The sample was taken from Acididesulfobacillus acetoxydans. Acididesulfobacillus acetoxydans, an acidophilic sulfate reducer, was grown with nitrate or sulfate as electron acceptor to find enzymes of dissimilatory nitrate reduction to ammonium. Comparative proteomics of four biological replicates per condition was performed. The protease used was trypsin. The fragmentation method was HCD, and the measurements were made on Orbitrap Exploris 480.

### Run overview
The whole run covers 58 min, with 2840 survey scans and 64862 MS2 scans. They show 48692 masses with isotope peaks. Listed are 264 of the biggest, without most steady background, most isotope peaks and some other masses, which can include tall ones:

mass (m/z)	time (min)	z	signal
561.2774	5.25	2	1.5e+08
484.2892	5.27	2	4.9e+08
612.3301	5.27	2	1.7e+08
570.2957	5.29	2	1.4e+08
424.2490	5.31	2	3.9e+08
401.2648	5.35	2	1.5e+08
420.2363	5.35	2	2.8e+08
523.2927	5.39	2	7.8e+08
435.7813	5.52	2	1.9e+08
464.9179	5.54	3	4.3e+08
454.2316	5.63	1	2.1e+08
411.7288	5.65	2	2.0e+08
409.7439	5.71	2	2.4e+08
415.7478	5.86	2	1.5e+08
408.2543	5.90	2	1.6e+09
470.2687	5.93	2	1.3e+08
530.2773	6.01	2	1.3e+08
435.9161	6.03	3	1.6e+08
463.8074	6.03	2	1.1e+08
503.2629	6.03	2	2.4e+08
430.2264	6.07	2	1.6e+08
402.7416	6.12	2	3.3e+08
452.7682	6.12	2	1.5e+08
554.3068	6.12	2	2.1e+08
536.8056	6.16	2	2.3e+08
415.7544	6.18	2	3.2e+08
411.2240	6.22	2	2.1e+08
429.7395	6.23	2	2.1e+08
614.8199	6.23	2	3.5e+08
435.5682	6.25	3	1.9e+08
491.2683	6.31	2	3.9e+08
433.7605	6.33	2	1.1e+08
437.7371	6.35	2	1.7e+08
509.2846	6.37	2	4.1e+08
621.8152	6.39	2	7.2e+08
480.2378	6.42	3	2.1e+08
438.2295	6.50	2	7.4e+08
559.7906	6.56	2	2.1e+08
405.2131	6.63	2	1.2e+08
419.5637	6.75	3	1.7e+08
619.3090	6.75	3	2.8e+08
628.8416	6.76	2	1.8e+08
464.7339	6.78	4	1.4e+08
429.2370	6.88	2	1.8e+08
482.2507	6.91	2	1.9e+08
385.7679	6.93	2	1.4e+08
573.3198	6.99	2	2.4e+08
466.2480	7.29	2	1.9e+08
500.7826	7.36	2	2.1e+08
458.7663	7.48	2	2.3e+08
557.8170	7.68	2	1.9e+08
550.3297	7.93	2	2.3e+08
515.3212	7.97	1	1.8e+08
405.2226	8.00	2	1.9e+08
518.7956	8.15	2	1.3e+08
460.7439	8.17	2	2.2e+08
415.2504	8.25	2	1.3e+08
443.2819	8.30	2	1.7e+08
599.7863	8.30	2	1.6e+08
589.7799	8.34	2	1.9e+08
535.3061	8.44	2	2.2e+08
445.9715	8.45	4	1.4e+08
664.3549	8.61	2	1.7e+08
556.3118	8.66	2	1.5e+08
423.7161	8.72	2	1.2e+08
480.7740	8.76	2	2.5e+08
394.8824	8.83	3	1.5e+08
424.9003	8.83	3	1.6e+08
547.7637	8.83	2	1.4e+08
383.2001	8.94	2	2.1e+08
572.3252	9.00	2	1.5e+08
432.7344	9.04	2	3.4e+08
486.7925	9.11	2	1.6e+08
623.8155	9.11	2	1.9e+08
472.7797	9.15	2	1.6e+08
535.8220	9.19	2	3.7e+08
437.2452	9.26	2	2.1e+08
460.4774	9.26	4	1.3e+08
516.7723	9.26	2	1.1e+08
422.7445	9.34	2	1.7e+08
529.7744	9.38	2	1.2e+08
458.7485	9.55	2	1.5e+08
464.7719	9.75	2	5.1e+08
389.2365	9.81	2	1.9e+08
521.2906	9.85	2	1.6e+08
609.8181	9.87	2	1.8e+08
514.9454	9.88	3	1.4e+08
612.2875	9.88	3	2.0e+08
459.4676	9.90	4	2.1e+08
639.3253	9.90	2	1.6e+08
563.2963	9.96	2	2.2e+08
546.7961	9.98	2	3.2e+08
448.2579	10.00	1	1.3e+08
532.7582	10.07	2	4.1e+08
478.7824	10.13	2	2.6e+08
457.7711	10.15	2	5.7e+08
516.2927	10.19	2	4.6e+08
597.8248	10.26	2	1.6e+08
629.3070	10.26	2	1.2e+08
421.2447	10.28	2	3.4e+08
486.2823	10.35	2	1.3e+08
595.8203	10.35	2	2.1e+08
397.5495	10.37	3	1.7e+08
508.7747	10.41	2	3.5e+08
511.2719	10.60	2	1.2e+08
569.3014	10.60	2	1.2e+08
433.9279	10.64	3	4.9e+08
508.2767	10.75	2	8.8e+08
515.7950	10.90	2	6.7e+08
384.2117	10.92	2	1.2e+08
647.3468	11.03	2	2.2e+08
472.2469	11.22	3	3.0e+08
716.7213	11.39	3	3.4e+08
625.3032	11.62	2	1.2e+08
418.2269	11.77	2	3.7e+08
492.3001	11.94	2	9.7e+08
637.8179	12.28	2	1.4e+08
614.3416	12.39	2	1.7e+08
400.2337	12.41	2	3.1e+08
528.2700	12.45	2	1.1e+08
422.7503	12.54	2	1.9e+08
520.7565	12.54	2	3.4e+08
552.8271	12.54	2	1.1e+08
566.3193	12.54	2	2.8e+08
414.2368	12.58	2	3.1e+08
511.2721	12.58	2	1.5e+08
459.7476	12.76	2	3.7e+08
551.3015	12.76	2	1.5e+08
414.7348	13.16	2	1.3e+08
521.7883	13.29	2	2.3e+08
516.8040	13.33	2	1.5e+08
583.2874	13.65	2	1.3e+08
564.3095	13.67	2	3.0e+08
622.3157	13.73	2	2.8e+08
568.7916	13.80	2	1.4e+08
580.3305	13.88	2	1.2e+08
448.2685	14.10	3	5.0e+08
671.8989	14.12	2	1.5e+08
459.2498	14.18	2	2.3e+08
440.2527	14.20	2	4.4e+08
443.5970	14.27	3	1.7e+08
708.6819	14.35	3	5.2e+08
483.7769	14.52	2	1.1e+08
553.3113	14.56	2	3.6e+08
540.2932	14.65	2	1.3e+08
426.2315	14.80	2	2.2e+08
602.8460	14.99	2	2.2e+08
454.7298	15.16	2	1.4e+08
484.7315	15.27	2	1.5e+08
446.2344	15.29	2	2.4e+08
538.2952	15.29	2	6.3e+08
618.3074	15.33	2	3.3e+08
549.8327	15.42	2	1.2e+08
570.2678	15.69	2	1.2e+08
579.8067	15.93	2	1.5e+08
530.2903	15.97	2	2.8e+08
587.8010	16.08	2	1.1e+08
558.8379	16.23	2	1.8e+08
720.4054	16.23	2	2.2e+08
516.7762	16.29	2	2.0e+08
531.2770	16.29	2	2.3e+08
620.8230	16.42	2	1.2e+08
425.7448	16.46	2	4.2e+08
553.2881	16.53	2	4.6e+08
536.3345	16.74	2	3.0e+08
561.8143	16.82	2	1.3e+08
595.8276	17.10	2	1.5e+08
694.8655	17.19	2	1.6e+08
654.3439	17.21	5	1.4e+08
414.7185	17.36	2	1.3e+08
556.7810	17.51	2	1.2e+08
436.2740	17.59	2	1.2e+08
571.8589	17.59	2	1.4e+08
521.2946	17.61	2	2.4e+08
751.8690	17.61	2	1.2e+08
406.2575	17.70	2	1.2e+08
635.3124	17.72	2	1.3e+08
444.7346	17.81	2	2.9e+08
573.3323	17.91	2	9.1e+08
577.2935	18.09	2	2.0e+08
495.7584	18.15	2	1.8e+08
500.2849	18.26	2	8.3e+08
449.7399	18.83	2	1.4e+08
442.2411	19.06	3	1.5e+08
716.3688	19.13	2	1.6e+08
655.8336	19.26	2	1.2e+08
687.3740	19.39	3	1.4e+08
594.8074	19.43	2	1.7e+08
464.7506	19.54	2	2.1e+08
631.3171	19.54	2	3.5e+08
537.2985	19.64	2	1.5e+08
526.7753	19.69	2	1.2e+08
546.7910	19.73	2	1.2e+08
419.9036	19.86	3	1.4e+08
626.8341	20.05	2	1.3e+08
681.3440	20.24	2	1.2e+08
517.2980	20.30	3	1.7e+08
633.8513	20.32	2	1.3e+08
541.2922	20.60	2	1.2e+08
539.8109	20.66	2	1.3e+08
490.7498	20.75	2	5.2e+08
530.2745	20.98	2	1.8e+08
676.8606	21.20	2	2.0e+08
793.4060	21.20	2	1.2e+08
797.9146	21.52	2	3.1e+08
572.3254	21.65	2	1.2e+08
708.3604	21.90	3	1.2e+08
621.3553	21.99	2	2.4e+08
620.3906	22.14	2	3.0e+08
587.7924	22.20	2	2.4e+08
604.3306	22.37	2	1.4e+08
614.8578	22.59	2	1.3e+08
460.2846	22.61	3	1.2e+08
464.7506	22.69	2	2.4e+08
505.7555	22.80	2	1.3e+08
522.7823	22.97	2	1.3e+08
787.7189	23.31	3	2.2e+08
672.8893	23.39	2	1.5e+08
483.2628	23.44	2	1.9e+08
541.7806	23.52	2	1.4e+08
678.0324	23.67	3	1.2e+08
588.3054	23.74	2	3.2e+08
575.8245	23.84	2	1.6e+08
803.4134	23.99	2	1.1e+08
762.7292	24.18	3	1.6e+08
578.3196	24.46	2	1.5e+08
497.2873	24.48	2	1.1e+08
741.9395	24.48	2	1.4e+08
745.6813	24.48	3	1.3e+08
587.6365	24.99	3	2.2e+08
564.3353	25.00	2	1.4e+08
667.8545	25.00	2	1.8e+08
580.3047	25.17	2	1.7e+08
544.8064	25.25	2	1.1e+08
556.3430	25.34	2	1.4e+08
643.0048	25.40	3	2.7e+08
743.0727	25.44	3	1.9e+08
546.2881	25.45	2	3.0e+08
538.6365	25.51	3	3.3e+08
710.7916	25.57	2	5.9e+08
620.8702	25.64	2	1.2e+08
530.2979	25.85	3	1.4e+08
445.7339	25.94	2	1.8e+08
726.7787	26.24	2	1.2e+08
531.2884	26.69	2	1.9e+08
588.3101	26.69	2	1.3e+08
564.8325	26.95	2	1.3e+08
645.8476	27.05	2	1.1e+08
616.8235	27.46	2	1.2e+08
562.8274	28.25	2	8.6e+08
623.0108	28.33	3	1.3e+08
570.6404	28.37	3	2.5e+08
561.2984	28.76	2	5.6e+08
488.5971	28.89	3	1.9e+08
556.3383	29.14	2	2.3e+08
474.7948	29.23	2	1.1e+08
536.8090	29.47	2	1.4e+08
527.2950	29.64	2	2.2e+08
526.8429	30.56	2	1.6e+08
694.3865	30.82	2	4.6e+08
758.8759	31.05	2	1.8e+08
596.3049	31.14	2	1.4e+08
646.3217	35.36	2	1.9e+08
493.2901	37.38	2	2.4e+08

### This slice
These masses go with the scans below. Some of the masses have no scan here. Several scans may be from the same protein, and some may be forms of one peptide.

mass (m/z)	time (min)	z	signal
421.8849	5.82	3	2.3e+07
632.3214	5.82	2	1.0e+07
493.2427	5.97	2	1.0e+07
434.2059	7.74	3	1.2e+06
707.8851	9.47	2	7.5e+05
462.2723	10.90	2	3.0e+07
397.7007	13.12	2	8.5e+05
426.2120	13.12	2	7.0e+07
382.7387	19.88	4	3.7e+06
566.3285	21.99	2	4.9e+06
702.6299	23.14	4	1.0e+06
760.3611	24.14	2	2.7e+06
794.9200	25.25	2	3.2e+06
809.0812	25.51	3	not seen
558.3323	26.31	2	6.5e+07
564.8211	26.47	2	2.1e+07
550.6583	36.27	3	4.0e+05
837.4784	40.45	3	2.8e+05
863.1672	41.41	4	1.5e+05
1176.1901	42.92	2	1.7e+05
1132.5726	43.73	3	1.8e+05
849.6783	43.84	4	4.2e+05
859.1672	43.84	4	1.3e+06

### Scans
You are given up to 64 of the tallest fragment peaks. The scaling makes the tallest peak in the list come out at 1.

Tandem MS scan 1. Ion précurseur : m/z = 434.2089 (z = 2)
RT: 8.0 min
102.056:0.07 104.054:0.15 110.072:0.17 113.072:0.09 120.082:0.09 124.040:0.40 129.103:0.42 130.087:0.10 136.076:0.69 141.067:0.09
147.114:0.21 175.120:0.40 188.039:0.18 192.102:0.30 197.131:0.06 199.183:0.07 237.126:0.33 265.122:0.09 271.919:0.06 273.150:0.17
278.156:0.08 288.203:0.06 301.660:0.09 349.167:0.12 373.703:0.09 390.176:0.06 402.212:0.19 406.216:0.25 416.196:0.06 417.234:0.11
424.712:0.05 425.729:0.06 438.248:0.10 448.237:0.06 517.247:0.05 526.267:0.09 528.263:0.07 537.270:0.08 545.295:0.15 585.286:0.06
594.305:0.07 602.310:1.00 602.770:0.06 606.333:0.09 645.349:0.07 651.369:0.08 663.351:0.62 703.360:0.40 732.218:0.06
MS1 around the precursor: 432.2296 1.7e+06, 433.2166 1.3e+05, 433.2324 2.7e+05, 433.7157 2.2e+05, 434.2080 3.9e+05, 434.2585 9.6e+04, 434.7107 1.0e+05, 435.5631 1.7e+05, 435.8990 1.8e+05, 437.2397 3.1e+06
Fragment annotation:
mz,ion
104.054,imm(M)
129.103,y1-H2O
130.087,y1-NH3
141.067,b2-CH4SO
147.114,y1
278.156,y2
402.212,p-CH4SO^2
406.216,y4
526.267,b7-CH4SO
606.333,y6
645.349,y7-H2O
663.351,y7
First choice: GM(ox)GSIGAMK (confident, 99%)
Protein: Inosine-5'-monophosphate dehydrogenase (guaB, A0A8S0VY11)

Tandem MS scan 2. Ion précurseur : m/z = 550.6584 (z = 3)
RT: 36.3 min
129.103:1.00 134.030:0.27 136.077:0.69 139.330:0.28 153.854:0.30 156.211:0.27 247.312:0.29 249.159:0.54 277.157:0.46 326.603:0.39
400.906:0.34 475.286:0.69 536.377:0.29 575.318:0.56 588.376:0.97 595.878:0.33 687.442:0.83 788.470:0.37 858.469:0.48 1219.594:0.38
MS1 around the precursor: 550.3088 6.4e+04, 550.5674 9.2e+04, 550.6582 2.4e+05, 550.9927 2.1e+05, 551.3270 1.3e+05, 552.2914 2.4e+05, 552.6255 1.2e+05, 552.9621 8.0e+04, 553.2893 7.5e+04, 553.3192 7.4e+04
Fragment annotation:
mz,ion
129.103,y1-H2O
136.077,imm(Y)
249.159,a2
277.157,b2
475.286,y4
575.318,b6
588.376,y5
687.442,y6
First choice: IYAVGALSSTVISQLK (probable, 90%)
Protein: Carboxypeptidase, regulatory domain protein (DEACI_0243, A0A8S0XUP0)

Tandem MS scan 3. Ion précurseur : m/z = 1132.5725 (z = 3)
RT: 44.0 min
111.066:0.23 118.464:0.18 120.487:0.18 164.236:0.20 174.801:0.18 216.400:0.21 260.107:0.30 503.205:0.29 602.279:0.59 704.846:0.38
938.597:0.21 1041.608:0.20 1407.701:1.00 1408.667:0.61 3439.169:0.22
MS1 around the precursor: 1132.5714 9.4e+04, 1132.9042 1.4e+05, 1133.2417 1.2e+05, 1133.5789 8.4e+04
Fragment annotation:
mz,ion
260.107,b2
503.205,b4
602.279,b5
1407.701,y14
First choice: MQWGVPGTLVLSPIYTSSAPDSLNFSSSGAPTK (possible, 60%)
Protein: Carboxypeptidase, regulatory domain protein (DEACI_0243, A0A8S0XUP0), if the peptide is right

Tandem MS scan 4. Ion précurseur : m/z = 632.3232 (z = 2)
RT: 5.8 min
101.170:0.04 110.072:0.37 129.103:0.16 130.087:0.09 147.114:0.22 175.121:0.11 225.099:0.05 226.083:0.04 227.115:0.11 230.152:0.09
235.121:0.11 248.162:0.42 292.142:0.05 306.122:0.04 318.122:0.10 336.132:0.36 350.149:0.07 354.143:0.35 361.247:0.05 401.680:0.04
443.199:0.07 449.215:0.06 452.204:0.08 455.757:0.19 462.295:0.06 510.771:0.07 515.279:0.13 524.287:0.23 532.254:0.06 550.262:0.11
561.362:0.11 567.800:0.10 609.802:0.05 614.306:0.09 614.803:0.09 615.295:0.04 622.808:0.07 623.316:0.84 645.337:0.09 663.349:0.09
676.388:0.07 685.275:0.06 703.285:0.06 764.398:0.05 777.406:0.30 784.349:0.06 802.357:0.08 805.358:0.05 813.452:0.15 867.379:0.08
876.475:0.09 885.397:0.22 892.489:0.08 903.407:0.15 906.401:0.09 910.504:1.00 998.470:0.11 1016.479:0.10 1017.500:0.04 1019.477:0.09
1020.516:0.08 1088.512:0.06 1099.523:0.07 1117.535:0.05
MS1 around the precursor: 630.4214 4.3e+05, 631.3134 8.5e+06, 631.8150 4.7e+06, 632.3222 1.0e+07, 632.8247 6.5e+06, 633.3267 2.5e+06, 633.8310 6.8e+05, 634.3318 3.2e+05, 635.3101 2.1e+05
Fragment annotation:
mz,ion
110.072,imm(H)
129.103,y1-H2O
130.087,y1-NH3
147.114,y1
225.099,SH internal
230.152,y2-H2O
235.121,HP internal
248.162,y2
336.132,b3-H2O
350.149,PHD internal
354.143,b3
361.247,y3
401.680,b7^2
443.199,b8-H2O^2
449.215,PHDV internal
452.204,b8^2
455.757,y8^2
462.295,y4
515.279,y9-H2O^2
524.287,y9^2
550.262,b10-H2O^2
561.362,y5
567.800,y10^2
623.316,p-H2O^2
663.349,PHDVTI internal
676.388,y6
685.275,b6-H2O
703.285,b6
784.349,b7-H2O
802.357,b7
813.452,y7
885.397,b8-H2O
892.489,y8-H2O
903.407,b8
910.504,y8
998.470,b9-H2O
1016.479,b9
1099.523,b10-H2O
1117.535,b10
First choice: ESHPHDVTITK (confident, 99%)
Protein: Inosine-5'-monophosphate dehydrogenase (guaB, A0A8S0VY11)

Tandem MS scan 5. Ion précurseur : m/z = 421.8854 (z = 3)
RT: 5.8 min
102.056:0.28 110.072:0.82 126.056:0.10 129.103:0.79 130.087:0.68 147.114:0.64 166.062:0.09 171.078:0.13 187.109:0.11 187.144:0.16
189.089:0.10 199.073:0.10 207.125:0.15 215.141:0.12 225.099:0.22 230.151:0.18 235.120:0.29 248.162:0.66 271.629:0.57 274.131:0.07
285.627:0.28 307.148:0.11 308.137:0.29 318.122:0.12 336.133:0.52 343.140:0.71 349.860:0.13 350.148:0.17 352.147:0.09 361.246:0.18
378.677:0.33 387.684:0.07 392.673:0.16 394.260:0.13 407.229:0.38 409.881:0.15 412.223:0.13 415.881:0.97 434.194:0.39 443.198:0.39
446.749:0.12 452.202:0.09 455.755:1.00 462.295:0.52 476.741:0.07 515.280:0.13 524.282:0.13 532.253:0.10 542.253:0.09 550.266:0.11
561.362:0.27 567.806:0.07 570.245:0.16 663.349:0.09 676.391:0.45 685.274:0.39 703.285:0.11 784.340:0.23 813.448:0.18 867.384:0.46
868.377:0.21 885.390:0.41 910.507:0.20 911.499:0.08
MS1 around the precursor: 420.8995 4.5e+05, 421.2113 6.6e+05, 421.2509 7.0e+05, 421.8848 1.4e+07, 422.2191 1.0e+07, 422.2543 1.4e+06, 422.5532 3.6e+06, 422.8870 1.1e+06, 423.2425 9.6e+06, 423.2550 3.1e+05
The same neutral mass as scan 4, at another charge and at about the same time. Recurring here: that scan's y4, y5, y6, y7, y8, y8^2, y9^2 and y10^2.
Fragment annotation:
mz,ion
102.056,a1
110.072,imm(H)
129.103,y1-H2O
130.087,y1-NH3
147.114,y1
187.144,TI-CO internal
189.089,a2
199.073,b2-H2O
207.125,HP-CO internal
215.141,TI internal
225.099,SH internal
230.151,y2-H2O
235.120,HP internal
248.162,y2
285.627,b5-H2O^2
336.133,b3-H2O
343.140,b6-H2O^2
349.860,y9^3
350.148,PHD internal
352.147,b6^2
361.246,y3
392.673,b7-H2O^2
407.229,y7^2
415.881,p-H2O^3
443.198,b8-H2O^2
446.749,y8-H2O^2
452.202,b8^2
455.755,y8^2
462.295,y4
515.280,y9-H2O^2
524.282,y9^2
550.266,b10-H2O^2
561.362,y5
567.806,y10^2
570.245,b5-H2O
663.349,PHDVTI internal
676.391,y6
685.274,b6-H2O
703.285,b6
784.340,b7-H2O
813.448,y7
885.390,b8-H2O
910.507,y8
First choice: ESHPHDVTITK (confident, 99%)
Protein: Inosine-5'-monophosphate dehydrogenase (guaB, A0A8S0VY11)

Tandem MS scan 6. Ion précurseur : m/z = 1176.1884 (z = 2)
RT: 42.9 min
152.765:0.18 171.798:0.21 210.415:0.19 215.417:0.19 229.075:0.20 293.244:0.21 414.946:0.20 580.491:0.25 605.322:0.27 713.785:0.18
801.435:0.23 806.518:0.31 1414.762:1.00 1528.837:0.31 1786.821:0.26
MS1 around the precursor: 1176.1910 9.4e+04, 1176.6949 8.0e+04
Fragment annotation:
mz,ion
605.322,y6
801.435,y8
806.518,b9-H2O
1414.762,y15
First choice: GLVAVVATLLPVSGATTPVSGQSVK (possible, 60%)
Protein: Carboxypeptidase, regulatory domain protein (DEACI_0243, A0A8S0XUP0), if the peptide is right

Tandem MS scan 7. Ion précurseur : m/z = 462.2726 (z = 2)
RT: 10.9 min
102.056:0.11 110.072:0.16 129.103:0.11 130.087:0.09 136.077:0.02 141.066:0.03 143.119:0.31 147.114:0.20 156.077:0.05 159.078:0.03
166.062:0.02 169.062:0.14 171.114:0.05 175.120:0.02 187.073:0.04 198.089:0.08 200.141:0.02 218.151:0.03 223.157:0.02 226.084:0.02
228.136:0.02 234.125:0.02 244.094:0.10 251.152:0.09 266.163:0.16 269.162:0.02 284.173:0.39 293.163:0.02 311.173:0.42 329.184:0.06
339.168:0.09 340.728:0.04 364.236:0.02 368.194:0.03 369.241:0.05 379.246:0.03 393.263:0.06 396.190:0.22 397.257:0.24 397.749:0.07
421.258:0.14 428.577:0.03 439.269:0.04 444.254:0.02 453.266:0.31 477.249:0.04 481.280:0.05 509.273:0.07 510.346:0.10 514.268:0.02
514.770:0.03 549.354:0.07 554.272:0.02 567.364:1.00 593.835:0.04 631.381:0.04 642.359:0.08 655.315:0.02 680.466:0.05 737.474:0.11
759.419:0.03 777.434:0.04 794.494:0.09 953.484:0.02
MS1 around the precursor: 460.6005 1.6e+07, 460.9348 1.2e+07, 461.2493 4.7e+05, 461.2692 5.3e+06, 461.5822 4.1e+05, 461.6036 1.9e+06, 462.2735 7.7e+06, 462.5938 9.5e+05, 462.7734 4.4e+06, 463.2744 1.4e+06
Fragment annotation:
mz,ion
102.056,a1
110.072,imm(H)
129.103,y1-H2O
130.087,y1-NH3
143.119,GI-CO internal
147.114,y1
159.078,a2
169.062,b2-H2O
171.114,GI internal
187.073,b2
223.157,IH-CO internal
226.084,b3-H2O
228.136,GGI internal
244.094,b3
251.152,IH internal
266.163,y2-H2O
284.173,y2
339.168,b4-H2O
340.728,y6^2
364.236,IIH internal
369.241,y7^2
379.246,y3-H2O
396.190,b5-H2O
397.257,y3
397.749,y8^2
421.258,GIIH internal
453.266,p-H2O^2
509.273,b6-H2O
510.346,y4
567.364,y5
737.474,y7
759.419,b8-H2O
777.434,b8
794.494,y8
First choice: EGGIGIIHK (confident, 99%)
Protein: Inosine-5'-monophosphate dehydrogenase (guaB, A0A8S0VY11)

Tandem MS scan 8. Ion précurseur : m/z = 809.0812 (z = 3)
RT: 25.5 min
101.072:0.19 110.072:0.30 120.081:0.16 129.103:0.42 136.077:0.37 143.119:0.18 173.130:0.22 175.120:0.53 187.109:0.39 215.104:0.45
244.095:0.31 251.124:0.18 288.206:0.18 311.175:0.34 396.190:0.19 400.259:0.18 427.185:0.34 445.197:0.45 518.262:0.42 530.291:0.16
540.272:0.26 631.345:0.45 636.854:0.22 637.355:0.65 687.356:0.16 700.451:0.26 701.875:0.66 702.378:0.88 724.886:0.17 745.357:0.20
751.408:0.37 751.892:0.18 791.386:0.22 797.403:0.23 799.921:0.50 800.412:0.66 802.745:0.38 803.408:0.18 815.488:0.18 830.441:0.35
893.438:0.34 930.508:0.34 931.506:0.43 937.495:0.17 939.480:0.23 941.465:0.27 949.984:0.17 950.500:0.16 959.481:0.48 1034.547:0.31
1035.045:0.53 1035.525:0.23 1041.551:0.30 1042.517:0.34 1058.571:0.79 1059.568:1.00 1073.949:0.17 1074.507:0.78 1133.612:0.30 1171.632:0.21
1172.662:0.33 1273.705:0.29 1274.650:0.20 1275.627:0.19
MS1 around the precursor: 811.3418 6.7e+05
Fragment annotation:
mz,ion
101.072,imm(Q)
110.072,imm(H)
175.120,y1
244.095,b3
251.124,y4-NH3^2
396.190,b5-H2O
445.197,SIDE internal
518.262,y4
631.345,y5
702.378,y6
803.408,p-NH3^3
830.441,y7
893.438,y15^2
941.465,y8-H2O
949.984,y16^2
959.481,y8
1035.045,y18^2
1074.507,y9
1274.650,y11
First choice: EGGIGIIHKN(deam)MSIDEQALEVDR (likely, 70%); else EGGIGIIHKNMSIDEQALEVDR as its M+1 isotope (unlikely, 5%)
The extra dalton could be deamidation or an isotope peak.
Protein: Inosine-5'-monophosphate dehydrogenase (guaB, A0A8S0VY11), if the peptide is right

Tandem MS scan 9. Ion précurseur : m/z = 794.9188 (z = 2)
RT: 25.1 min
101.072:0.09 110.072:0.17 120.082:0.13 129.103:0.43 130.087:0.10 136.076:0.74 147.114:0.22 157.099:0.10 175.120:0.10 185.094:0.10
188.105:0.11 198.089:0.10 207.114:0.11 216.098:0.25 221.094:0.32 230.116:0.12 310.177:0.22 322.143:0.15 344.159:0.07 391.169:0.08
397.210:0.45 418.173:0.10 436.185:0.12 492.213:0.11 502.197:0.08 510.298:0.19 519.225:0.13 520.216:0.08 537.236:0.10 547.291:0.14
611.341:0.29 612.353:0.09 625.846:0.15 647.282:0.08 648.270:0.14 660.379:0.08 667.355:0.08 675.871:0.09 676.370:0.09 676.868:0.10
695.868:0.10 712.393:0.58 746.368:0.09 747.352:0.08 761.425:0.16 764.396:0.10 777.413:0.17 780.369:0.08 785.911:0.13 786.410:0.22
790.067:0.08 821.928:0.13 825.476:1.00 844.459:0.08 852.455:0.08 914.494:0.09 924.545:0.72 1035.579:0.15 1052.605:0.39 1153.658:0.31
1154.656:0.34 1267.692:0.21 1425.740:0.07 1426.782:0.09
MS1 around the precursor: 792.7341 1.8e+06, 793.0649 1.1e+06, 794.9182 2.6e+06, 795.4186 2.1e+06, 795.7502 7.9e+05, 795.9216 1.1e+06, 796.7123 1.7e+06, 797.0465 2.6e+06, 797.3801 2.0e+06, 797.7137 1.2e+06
Fragment annotation:
mz,ion
101.072,imm(Q)
129.103,y1-H2O
130.087,y1-NH3
136.076,imm(Y)
147.114,y1
188.105,TN-CO internal
198.089,TN-H2O internal
216.098,TN internal
221.094,b2
230.116,TQ internal
310.177,y2
322.143,b3
344.159,NTQ internal
397.210,y3
418.173,b4-H2O
436.185,b4
510.298,y4
519.225,b5-H2O
537.236,b5
611.341,y5
625.846,y11-NH3^2
647.282,b6-H2O
648.270,b6-NH3
675.871,y12-H2O^2
676.370,y12-NH3^2
676.868,y12-NH3^2+i
712.393,y6
785.911,p-H2O^2
786.410,p-NH3^2
825.476,y7
924.545,y8
1035.579,y9-NH3
1052.605,y9
1153.658,y10
1154.656,y10+i
1267.692,y11
First choice: YGTNTQVLTTLSYK (confident, 99%)
Protein: Carboxypeptidase, regulatory domain protein (DEACI_0243, A0A8S0XUP0)

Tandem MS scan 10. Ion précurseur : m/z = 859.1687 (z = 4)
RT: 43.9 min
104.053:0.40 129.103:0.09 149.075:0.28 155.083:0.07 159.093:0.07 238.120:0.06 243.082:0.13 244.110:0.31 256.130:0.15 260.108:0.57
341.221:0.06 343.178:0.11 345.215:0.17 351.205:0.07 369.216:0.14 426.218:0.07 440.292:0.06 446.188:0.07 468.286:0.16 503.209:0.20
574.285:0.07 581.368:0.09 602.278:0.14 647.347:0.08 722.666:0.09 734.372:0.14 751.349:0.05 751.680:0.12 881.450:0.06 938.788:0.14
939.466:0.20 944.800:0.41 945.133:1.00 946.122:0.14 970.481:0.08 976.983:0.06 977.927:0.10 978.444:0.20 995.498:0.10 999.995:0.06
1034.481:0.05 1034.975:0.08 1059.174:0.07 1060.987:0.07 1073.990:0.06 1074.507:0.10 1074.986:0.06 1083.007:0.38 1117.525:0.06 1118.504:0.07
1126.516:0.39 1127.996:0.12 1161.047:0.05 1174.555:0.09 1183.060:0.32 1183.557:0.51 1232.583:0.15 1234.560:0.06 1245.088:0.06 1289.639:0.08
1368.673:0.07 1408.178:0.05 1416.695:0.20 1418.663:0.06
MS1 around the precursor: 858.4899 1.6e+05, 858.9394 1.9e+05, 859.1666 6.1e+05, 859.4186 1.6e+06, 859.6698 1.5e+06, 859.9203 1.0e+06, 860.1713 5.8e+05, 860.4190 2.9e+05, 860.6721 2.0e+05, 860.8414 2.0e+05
Fragment annotation:
mz,ion
104.053,imm(M)
129.103,y1-H2O
155.083,PG internal
159.093,imm(W)
238.120,PGT-H2O internal
243.082,b2-NH3
244.110,WG internal
256.130,PGT internal
260.108,b2
343.178,WGV internal
345.215,y3
369.216,PGTL internal
446.188,b3
468.286,PGTLV internal
503.209,b4
574.285,a5
581.368,PGTLVL internal
602.278,b5
647.347,y7
734.372,y8
881.450,y9
970.481,b9
977.927,y19^2
1034.481,y20^2
1034.975,y20^2+i
1073.990,y21-H2O^2
1083.007,y21^2
1126.516,y22^2
1174.555,y23-NH3^2
1183.060,y23^2
1183.557,y23^2+i
1232.583,y24^2
1408.178,y28-NH3^2
1416.695,y28^2
First choice: MQWGVPGTLVLSPIYTSSAPDSLNFSSSGAPTK and a potassium ion in place of a proton (+37.956 Da), position not fixed by the fragments (possible, 40%)
Protein: Carboxypeptidase, regulatory domain protein (DEACI_0243, A0A8S0XUP0), if the peptide is right

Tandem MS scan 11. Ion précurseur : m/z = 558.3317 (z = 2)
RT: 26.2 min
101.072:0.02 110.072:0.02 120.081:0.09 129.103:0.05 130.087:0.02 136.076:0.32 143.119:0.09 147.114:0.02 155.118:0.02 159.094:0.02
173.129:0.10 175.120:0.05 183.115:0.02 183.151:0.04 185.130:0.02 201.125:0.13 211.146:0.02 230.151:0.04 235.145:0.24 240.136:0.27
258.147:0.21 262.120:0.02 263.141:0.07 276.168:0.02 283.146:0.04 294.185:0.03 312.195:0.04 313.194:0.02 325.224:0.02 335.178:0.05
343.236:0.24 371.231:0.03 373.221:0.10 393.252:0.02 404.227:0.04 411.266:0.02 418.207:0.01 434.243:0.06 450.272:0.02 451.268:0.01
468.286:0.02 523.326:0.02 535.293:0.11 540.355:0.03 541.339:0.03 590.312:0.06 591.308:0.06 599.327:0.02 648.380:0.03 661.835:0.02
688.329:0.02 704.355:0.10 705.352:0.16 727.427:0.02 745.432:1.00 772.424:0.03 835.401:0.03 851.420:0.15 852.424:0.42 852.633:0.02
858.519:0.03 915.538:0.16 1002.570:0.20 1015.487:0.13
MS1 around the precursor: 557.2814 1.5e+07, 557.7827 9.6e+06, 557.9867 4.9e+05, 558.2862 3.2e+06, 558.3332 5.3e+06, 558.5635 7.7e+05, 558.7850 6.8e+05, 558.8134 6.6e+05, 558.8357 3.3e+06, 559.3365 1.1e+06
Fragment annotation:
mz,ion
129.103,y1-H2O
130.087,y1-NH3
147.114,y1
173.129,a2
183.115,b2-H2O
183.151,IP-CO internal
201.125,b2
211.146,IP internal
230.151,a3
240.136,b3-H2O
258.147,b3
294.185,PIT-H2O internal
312.195,PIT internal
335.178,y3
343.236,a4
371.231,b4
373.221,y7^2
411.266,PITV internal
434.243,y4
450.272,b5-H2O
468.286,b5
535.293,y5
599.327,PITVGM internal
648.380,y6
727.427,y7-H2O
745.432,y7
858.519,y8
915.538,y9
1002.570,y10
First choice: ISGIPITVGMK (confident, 99%)
Protein: Inosine-5'-monophosphate dehydrogenase (guaB, A0A8S0VY11)
Likely co-fragmented peptide: VYFNWQTR, 2+, precursor 557.28. Ions: y1 175.120, b2 263.141, y2 276.168, y3 404.227, y4 590.312, y5 704.355, y6 851.420

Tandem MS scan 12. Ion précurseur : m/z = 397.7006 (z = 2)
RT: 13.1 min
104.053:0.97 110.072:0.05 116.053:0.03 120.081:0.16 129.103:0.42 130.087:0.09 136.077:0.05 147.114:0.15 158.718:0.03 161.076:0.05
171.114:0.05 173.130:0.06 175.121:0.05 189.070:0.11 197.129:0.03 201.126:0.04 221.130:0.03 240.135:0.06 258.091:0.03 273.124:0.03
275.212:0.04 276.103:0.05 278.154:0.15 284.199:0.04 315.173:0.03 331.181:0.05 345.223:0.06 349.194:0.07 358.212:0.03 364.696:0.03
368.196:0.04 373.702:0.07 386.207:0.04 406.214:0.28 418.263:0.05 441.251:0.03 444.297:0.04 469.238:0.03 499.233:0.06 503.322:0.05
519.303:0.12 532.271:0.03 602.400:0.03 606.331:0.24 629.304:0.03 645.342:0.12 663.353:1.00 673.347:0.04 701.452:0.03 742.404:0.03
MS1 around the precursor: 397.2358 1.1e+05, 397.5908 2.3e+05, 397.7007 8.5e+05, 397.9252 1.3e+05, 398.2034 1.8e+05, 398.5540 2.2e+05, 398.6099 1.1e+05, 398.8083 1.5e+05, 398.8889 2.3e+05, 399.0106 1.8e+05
Relative to scan 1, this peptide measures about 73.02 Da lighter. Shared peaks include scan 1's y1, y2, y4, y6 and y7.
Fragment annotation:
mz,ion
104.053,imm(M)
129.103,y1-H2O
130.087,y1-NH3
147.114,y1
161.076,a2
171.114,IG internal
173.130,SI-CO internal
189.070,b2
201.126,SI internal
258.091,b3-H2O
276.103,b3
278.154,y2
331.181,y3-H2O
349.194,y3
406.214,y4
499.233,b6-H2O
519.303,y5
606.331,y6
645.342,y7-H2O
663.353,y7
First choice: MGSIGAMK (confident, 99%)
Protein: Inosine-5'-monophosphate dehydrogenase (guaB, A0A8S0VY11)

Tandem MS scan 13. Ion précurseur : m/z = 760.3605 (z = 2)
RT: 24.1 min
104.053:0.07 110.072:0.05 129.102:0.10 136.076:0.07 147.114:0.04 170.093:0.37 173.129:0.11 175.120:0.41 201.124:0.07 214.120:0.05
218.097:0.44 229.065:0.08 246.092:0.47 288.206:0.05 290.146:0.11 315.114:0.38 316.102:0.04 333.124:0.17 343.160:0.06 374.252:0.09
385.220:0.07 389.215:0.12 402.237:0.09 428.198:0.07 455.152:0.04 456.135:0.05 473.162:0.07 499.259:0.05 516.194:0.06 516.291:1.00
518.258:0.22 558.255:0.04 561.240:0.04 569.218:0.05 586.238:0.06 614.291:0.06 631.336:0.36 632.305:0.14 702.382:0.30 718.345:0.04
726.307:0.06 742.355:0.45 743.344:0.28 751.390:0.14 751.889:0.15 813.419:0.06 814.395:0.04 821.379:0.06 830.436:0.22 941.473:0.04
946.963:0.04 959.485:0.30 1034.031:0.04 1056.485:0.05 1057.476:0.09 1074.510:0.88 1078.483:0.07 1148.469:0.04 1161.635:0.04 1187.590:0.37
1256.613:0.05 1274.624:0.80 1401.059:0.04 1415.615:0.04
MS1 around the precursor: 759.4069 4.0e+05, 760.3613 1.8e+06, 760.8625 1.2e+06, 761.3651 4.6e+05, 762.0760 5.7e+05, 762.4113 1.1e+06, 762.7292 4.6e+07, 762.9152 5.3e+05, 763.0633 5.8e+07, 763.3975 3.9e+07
Fragment annotation:
mz,ion
104.053,imm(M)
173.129,SI-CO internal
175.120,y1
201.124,SI internal
218.097,a2
229.065,b2-NH3
246.092,b2
290.146,y2
315.114,b3-H2O
333.124,b3
389.215,y3
428.198,b4-H2O
518.258,y4
561.240,b5
631.336,y5
702.382,y6
813.419,y7-NH3
830.436,y7
941.473,y8-H2O
959.485,y8
1057.476,y9-NH3
1074.510,y9
1187.590,y10
1256.613,y11-H2O
1274.624,y11
First choice: NMSIDEQALEVDR (confident, 99%)
Protein: Inosine-5'-monophosphate dehydrogenase (guaB, A0A8S0VY11)

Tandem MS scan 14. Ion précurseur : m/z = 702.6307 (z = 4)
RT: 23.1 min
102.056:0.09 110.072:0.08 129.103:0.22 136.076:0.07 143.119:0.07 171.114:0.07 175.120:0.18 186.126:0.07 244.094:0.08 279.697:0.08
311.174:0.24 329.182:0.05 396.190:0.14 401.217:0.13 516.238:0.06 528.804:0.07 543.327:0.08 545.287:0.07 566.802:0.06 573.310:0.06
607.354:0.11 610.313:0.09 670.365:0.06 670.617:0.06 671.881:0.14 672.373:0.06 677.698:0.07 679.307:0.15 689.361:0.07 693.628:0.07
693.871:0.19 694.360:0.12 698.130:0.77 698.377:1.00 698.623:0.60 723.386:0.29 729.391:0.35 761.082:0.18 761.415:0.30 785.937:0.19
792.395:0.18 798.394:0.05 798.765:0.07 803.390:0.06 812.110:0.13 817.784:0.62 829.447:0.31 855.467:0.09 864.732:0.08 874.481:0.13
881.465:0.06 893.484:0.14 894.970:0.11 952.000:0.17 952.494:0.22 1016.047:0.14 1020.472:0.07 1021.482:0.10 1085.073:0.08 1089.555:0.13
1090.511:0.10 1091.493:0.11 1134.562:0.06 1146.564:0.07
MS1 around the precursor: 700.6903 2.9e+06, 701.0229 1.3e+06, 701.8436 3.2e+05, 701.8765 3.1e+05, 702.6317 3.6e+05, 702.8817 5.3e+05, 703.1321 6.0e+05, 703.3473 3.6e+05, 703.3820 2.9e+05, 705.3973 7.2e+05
Fragment annotation:
mz,ion
102.056,a1
110.072,imm(H)
143.119,GI-CO internal
171.114,GI internal
175.120,y1
244.094,b3
279.697,y4^2
396.190,b5-H2O
543.327,y9^2
566.802,b11-H2O^2
607.354,y10^2
610.313,b12-H2O^2
670.365,y24^4
670.617,y24^4+i
671.881,y11^2
677.698,y17^3
698.130,p-H2O^4
698.377,p-NH3^4
698.623,p-NH3^4+i
723.386,y18^3
729.391,y12^2
761.082,y19^3
761.415,y19^3+i
785.937,y13^2
798.765,y20^3
817.784,y21^3
829.447,y14^2
855.467,y22^3
874.481,y23^3
893.484,y24^3
894.970,y15^2
952.000,y16^2
952.494,y16^2+i
1016.047,y17^2
First choice: EGGIGIIHKNMSIDEQALEVDRVKR (confident, 99%)
Protein: Inosine-5'-monophosphate dehydrogenase (guaB, A0A8S0VY11)

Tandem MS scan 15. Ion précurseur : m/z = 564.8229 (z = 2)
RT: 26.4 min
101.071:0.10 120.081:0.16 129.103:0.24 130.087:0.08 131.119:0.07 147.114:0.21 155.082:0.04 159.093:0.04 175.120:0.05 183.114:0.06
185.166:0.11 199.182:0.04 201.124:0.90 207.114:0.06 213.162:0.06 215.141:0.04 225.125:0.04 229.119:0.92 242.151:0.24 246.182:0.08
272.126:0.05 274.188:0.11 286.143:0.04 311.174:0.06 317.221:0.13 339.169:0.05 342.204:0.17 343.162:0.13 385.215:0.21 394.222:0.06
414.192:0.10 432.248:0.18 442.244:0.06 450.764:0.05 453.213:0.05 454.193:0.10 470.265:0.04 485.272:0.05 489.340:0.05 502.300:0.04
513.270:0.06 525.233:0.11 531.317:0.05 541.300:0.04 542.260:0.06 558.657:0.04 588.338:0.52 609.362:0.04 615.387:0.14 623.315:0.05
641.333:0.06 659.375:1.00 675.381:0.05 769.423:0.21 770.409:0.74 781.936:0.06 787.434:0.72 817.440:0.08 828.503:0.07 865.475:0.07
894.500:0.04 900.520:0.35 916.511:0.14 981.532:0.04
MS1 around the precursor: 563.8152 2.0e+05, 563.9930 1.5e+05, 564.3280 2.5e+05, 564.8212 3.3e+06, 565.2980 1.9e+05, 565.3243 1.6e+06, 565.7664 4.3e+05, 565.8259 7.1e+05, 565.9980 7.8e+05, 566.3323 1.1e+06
Fragment annotation:
mz,ion
101.071,imm(Q)
129.103,y1-H2O
130.087,y1-NH3
147.114,y1
201.124,a2
229.119,b2
242.151,IQ internal
246.182,y2
272.126,GVD internal
286.143,VDA internal
317.221,y3
342.204,b3
343.162,AGVD internal
385.215,y8-H2O^2
394.222,y8^2
432.248,y4
450.764,y9^2
470.265,b4
531.317,y5
541.300,b5
588.338,y6
659.375,y7
769.423,y8-H2O
770.409,y8-NH3
787.434,y8
900.520,y9
First choice: DLIQAGVDAVK (confident, 99%)
Protein: Inosine-5'-monophosphate dehydrogenase (guaB, A0A8S0VY11)

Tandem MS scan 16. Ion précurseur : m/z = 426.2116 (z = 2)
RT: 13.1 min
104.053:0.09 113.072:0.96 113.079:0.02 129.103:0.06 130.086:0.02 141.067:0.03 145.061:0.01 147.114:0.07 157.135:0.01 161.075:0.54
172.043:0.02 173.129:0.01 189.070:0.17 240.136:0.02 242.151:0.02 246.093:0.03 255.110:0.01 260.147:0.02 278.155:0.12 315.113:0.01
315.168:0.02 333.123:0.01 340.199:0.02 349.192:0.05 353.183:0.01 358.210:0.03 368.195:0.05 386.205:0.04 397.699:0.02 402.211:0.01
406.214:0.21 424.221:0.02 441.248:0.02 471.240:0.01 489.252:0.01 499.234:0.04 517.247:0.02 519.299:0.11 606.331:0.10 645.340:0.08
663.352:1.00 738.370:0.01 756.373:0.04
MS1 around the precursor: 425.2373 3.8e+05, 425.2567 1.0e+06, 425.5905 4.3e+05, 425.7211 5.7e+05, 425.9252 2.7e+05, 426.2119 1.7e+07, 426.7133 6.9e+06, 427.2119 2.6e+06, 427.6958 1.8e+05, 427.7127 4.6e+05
Relative to scan 1, the neutral mass is about 15.99 Da lighter. Shared peaks include scan 1's y1, y2, y4, y6 and y7.
Fragment annotation:
mz,ion
104.053,imm(M)
129.103,y1-H2O
130.086,y1-NH3
145.061,GS internal
147.114,y1
161.075,a2
189.070,b2
242.151,IGA internal
246.093,b3
278.155,y2
315.113,b4-H2O
315.168,GSIG internal
333.123,b4
349.192,y3
397.699,y8^2
406.214,y4
519.299,y5
606.331,y6
645.340,y7-H2O
663.352,y7
First choice: GMGSIGAMK (confident, 99%)
Protein: Inosine-5'-monophosphate dehydrogenase (guaB, A0A8S0VY11)

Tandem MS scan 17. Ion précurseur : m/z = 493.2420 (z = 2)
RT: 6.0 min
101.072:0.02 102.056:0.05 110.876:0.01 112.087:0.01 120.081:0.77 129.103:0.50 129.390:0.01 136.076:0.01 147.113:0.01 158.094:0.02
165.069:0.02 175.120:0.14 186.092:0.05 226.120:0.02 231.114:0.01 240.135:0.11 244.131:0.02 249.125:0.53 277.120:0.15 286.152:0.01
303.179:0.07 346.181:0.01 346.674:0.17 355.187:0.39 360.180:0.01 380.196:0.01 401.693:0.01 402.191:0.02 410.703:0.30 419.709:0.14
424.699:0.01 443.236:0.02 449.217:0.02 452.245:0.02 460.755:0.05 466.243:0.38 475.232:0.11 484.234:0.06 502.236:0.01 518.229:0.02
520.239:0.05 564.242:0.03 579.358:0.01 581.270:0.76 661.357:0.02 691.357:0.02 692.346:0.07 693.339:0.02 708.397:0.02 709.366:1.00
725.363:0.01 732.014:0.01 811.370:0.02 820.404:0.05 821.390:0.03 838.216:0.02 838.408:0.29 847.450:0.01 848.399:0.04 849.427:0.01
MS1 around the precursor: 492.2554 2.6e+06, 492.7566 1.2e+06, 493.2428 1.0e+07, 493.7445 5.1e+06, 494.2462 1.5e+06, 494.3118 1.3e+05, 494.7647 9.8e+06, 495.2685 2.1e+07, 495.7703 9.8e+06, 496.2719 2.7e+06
Fragment annotation:
mz,ion
101.072,imm(Q)
102.056,imm(E)
112.087,imm(R-NH3)
120.081,imm(F)
136.076,imm(Y)
158.094,y1-NH3
175.120,y1
244.131,KD internal
249.125,a2
277.120,b2
286.152,y2-NH3
303.179,y2
346.181,y5-H2O^2
346.674,y5-NH3^2
355.187,y5^2
410.703,y6-H2O^2
419.709,y6^2
449.217,y3-NH3
466.243,y3
484.234,p-H2O^2
502.236,b4-H2O
520.239,b4
564.242,y4-NH3
581.270,y4
691.357,y5-H2O
692.346,y5-NH3
709.366,y5
811.370,b6
820.404,y6-H2O
821.390,y6-NH3
838.408,y6
First choice: FEKDYQR (confident, 99%)
Protein: Inosine-5'-monophosphate dehydrogenase (guaB, A0A8S0VY11)

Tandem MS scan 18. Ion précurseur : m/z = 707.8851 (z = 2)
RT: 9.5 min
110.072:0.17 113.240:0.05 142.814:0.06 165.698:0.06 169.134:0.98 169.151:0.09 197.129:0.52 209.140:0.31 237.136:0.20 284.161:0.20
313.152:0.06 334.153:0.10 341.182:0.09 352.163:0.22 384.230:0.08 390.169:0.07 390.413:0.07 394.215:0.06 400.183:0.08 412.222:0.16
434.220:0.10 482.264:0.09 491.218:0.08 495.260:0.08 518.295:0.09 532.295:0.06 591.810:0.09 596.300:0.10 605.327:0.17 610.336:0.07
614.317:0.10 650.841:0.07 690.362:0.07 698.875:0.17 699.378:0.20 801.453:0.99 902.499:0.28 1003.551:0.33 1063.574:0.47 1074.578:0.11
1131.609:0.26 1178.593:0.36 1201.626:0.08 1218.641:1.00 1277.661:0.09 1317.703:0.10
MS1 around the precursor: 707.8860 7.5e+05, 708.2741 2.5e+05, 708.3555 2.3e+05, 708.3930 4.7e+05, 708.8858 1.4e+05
Fragment annotation:
mz,ion
169.134,a2
197.129,b2
284.161,b3
341.182,b4
394.215,b5-H2O
412.222,b5
495.260,b6-H2O
518.295,y5
596.300,b7-H2O
605.327,y6
614.317,b7
650.841,y14-NH3^2
698.875,p-H2O^2
699.378,p-NH3^2
801.453,y8
902.499,y9
1003.551,y10
1074.578,y11
1131.609,y12
1201.626,y13-NH3
1218.641,y13
1317.703,y14
First choice: PVSGATTPVSGQSVK (confident, 99%)
Protein: Carboxypeptidase, regulatory domain protein (DEACI_0243, A0A8S0XUP0)

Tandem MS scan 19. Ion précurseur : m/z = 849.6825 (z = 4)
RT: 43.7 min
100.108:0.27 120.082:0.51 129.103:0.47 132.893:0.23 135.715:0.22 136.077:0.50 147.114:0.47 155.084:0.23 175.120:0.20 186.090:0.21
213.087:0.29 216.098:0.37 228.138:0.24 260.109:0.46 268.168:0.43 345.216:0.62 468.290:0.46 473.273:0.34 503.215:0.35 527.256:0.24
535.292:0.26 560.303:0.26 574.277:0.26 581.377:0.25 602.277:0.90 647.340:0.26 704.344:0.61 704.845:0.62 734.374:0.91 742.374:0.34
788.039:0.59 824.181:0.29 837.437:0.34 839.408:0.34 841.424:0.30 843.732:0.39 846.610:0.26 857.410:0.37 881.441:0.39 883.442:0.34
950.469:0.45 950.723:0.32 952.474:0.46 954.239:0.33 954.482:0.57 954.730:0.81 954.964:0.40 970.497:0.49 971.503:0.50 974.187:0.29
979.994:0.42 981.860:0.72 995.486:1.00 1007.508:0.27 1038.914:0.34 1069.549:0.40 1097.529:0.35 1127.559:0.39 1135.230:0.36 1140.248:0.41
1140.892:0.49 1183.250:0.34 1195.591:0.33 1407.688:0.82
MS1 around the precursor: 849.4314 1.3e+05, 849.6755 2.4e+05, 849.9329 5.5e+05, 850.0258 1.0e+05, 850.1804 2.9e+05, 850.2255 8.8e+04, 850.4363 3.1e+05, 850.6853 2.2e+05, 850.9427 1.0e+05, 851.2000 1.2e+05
Fragment annotation:
mz,ion
120.082,imm(F)
129.103,y1-H2O
136.077,imm(Y)
147.114,y1
155.084,PG internal
213.087,PD internal
216.098,SGA internal
228.138,y5-H2O^2
260.109,b2
345.216,y3
473.273,y5
503.215,b4
560.303,y6
602.277,b5
647.340,y7
704.344,y14^2
704.845,y14^2+i
734.374,y8
839.408,b8-H2O
857.410,b8
881.441,y9
952.474,b9-H2O
970.497,b9
971.503,b9+i
995.486,y10
1069.549,b10
1195.591,y12
1407.688,y14
First choice: MQWGVPGTLVLSPIYTSSAPDSLNFSSSGAPTK (confident, 99%)
Protein: Carboxypeptidase, regulatory domain protein (DEACI_0243, A0A8S0XUP0)

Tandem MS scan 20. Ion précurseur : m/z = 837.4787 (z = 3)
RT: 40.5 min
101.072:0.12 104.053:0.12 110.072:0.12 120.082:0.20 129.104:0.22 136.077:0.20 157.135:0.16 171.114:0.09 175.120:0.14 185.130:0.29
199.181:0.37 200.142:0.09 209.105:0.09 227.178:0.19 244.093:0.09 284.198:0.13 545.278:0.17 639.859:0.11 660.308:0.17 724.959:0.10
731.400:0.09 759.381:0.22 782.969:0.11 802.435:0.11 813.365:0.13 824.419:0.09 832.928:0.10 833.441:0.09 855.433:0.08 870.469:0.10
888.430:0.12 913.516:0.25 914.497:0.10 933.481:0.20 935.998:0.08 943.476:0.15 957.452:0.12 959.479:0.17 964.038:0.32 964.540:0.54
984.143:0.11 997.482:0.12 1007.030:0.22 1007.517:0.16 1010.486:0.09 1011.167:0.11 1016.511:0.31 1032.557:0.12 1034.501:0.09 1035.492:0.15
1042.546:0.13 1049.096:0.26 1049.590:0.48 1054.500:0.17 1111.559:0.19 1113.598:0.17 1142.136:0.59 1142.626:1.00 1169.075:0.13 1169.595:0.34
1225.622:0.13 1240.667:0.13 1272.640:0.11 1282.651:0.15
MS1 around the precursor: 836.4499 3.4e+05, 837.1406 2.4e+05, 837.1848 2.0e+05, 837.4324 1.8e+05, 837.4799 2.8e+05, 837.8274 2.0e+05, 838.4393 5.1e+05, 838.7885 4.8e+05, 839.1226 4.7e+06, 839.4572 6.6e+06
Fragment annotation:
mz,ion
120.082,imm(F)
175.120,y1
199.181,a2
227.178,b2
244.093,GEG internal
284.198,b3
724.959,y13^2
913.516,y16^2
964.038,y17^2
964.540,y17^2+i
1049.096,y19^2
1049.590,y19^2+i
1113.598,y20^2
1142.136,y21^2
First choice: IIGEGLTFDDVLLVPARSEVLPR as its M+1 isotope (probable, 90%)
Protein: Inosine-5'-monophosphate dehydrogenase (guaB, A0A8S0VY11)

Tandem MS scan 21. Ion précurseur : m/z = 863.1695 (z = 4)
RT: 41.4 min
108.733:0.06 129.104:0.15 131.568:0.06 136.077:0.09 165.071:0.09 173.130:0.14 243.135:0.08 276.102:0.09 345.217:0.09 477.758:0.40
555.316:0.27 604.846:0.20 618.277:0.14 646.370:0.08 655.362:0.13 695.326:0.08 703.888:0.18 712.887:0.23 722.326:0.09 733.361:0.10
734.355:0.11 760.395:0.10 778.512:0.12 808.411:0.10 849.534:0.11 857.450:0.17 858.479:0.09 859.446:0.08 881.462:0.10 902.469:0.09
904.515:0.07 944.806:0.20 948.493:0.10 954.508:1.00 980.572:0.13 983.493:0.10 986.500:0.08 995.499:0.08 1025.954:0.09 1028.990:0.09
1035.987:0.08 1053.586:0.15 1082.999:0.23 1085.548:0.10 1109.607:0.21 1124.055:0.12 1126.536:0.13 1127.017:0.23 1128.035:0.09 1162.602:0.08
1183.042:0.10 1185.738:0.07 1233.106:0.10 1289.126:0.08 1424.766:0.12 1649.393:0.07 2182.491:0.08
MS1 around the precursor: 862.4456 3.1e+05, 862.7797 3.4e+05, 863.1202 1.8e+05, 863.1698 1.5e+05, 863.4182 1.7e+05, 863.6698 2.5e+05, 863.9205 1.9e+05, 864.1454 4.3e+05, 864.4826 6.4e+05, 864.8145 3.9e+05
Fragment annotation:
mz,ion
129.104,y1-H2O
136.077,imm(Y)
276.102,b2
345.217,y3
618.277,b5
734.355,y8
995.499,y10
1025.954,y20-NH3^2
1082.999,y21^2
1085.548,b10
1183.042,y23^2
1289.126,y25^2
First choice: M(ox)QWGVPGTLVLSPIYTSSAPDSLNFSSSGAPTK plus a potassium ion in place of a proton (+37.956 Da), site not determined (unlikely, 35%)
Protein: Carboxypeptidase, regulatory domain protein (DEACI_0243, A0A8S0XUP0), if the peptide is right

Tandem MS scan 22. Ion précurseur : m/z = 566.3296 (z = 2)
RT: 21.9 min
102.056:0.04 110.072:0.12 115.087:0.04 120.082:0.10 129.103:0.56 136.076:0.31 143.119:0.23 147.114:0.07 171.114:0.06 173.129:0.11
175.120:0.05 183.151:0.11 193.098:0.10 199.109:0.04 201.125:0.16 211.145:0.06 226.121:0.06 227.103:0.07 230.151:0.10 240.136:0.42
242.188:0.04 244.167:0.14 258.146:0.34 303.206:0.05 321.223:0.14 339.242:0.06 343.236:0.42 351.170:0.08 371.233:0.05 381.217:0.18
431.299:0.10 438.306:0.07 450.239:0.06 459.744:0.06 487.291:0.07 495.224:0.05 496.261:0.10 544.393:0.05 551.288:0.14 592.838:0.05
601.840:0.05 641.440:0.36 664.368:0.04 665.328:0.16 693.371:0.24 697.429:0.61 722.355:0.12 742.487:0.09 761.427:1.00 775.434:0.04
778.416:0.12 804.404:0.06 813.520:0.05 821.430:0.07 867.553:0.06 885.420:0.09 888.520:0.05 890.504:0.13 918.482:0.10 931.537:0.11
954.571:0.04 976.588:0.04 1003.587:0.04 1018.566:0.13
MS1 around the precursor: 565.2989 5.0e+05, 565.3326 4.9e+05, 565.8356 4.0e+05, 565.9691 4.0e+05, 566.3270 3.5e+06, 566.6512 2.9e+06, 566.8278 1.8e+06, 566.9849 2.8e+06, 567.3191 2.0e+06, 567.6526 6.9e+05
Compared with scan 11, this peptide measures about 16.00 Da heavier. Shared peaks include scan 11's b2, b3, b4 and y1. Shifted by that mass: that scan's y3 to 351.170, y4 to 450.239, y5 to 551.288, y6 to 664.368, y7 to 761.427.
Fragment annotation:
mz,ion
129.103,y1-H2O
147.114,y1
173.129,a2
201.125,b2
230.151,a3
240.136,b3-H2O
258.146,b3
343.236,a4
351.170,y3
371.233,b4
381.217,y7^2
450.239,y4
487.291,y5-CH4SO
551.288,y5
664.368,y6
697.429,y7-CH4SO
761.427,y7
931.537,y9
954.571,y10-CH4SO
1018.566,y10
First choice: ISGIPITVGM(ox)K (confident, 99%)
Protein: Inosine-5'-monophosphate dehydrogenase (guaB, A0A8S0VY11)
Likely co-fragmented peptide: GYKFPEYATPIKVGK, 3+, precursor 566.65. Ions: y3 303.206, y4 431.299, b4 496.261, y6 641.440, b6 722.355, y7 742.487, y8 813.520, b7 885.420, y9 976.588

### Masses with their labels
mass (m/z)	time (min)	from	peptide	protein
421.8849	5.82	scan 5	ESHPHDVTITK	guaB
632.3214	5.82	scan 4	ESHPHDVTITK	guaB
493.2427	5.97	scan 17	FEKDYQR	guaB
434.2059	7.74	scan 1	GM(ox)GSIGAMK	guaB
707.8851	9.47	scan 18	PVSGATTPVSGQSVK	Carboxypeptidase, regulatory domain protein (A0A8S0XUP0)
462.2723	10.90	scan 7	EGGIGIIHK	guaB
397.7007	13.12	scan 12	MGSIGAMK	guaB
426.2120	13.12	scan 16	GMGSIGAMK	guaB
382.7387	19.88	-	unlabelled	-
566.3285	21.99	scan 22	ISGIPITVGM(ox)K	guaB
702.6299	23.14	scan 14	EGGIGIIHKNMSIDEQALEVDRVKR	guaB
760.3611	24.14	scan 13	NMSIDEQALEVDR	guaB
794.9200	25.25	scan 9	YGTNTQVLTTLSYK	Carboxypeptidase, regulatory domain protein (A0A8S0XUP0)
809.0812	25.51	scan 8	EGGIGIIHKN(deam)MSIDEQALEVDR (uncertain)	guaB, if the peptide is right
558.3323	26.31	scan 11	ISGIPITVGMK	guaB
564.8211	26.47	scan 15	DLIQAGVDAVK	guaB
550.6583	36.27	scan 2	IYAVGALSSTVISQLK	Carboxypeptidase, regulatory domain protein (A0A8S0XUP0)
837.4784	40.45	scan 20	IIGEGLTFDDVLLVPARSEVLPR as its M+1 isotope	guaB
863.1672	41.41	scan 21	M(ox)QWGVPGTLVLSPIYTSSAPDSLNFSSSGAPTK plus a potassium ion in place of a proton (+37.956 Da), site not determined (only a guess)	Carboxypeptidase, regulatory domain protein (A0A8S0XUP0), if the peptide is right
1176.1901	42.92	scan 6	GLVAVVATLLPVSGATTPVSGQSVK (uncertain)	Carboxypeptidase, regulatory domain protein (A0A8S0XUP0), if the peptide is right
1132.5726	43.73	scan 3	MQWGVPGTLVLSPIYTSSAPDSLNFSSSGAPTK (uncertain)	Carboxypeptidase, regulatory domain protein (A0A8S0XUP0), if the peptide is right
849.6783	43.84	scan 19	MQWGVPGTLVLSPIYTSSAPDSLNFSSSGAPTK	Carboxypeptidase, regulatory domain protein (A0A8S0XUP0)
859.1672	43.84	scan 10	MQWGVPGTLVLSPIYTSSAPDSLNFSSSGAPTK, carrying a potassium ion in place of a proton (+37.956 Da) at an undetermined site (only a guess)	Carboxypeptidase, regulatory domain protein (A0A8S0XUP0), if the peptide is right

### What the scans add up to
- Scans 1, 4, 5, 7, 11, 12, 13, 14, 15, 16, 17, 20 and 22: 10 peptides of Inosine-5'-monophosphate dehydrogenase (guaB, A0A8S0VY11). These scans cover residues 5-27, 65-89, 119-129, 141-147, 285-295, 386-394 and 466-476 of its 483 residues. Scan 8 may belong here too.
- Scans 2, 9, 18 and 19: 4 peptides of Carboxypeptidase, regulatory domain protein (DEACI_0243, A0A8S0XUP0). These scans cover residues 111-126, 227-240, 458-490 and 501-515 of its 1432 residues. Scans 3, 6, 10 and 21 may belong here too.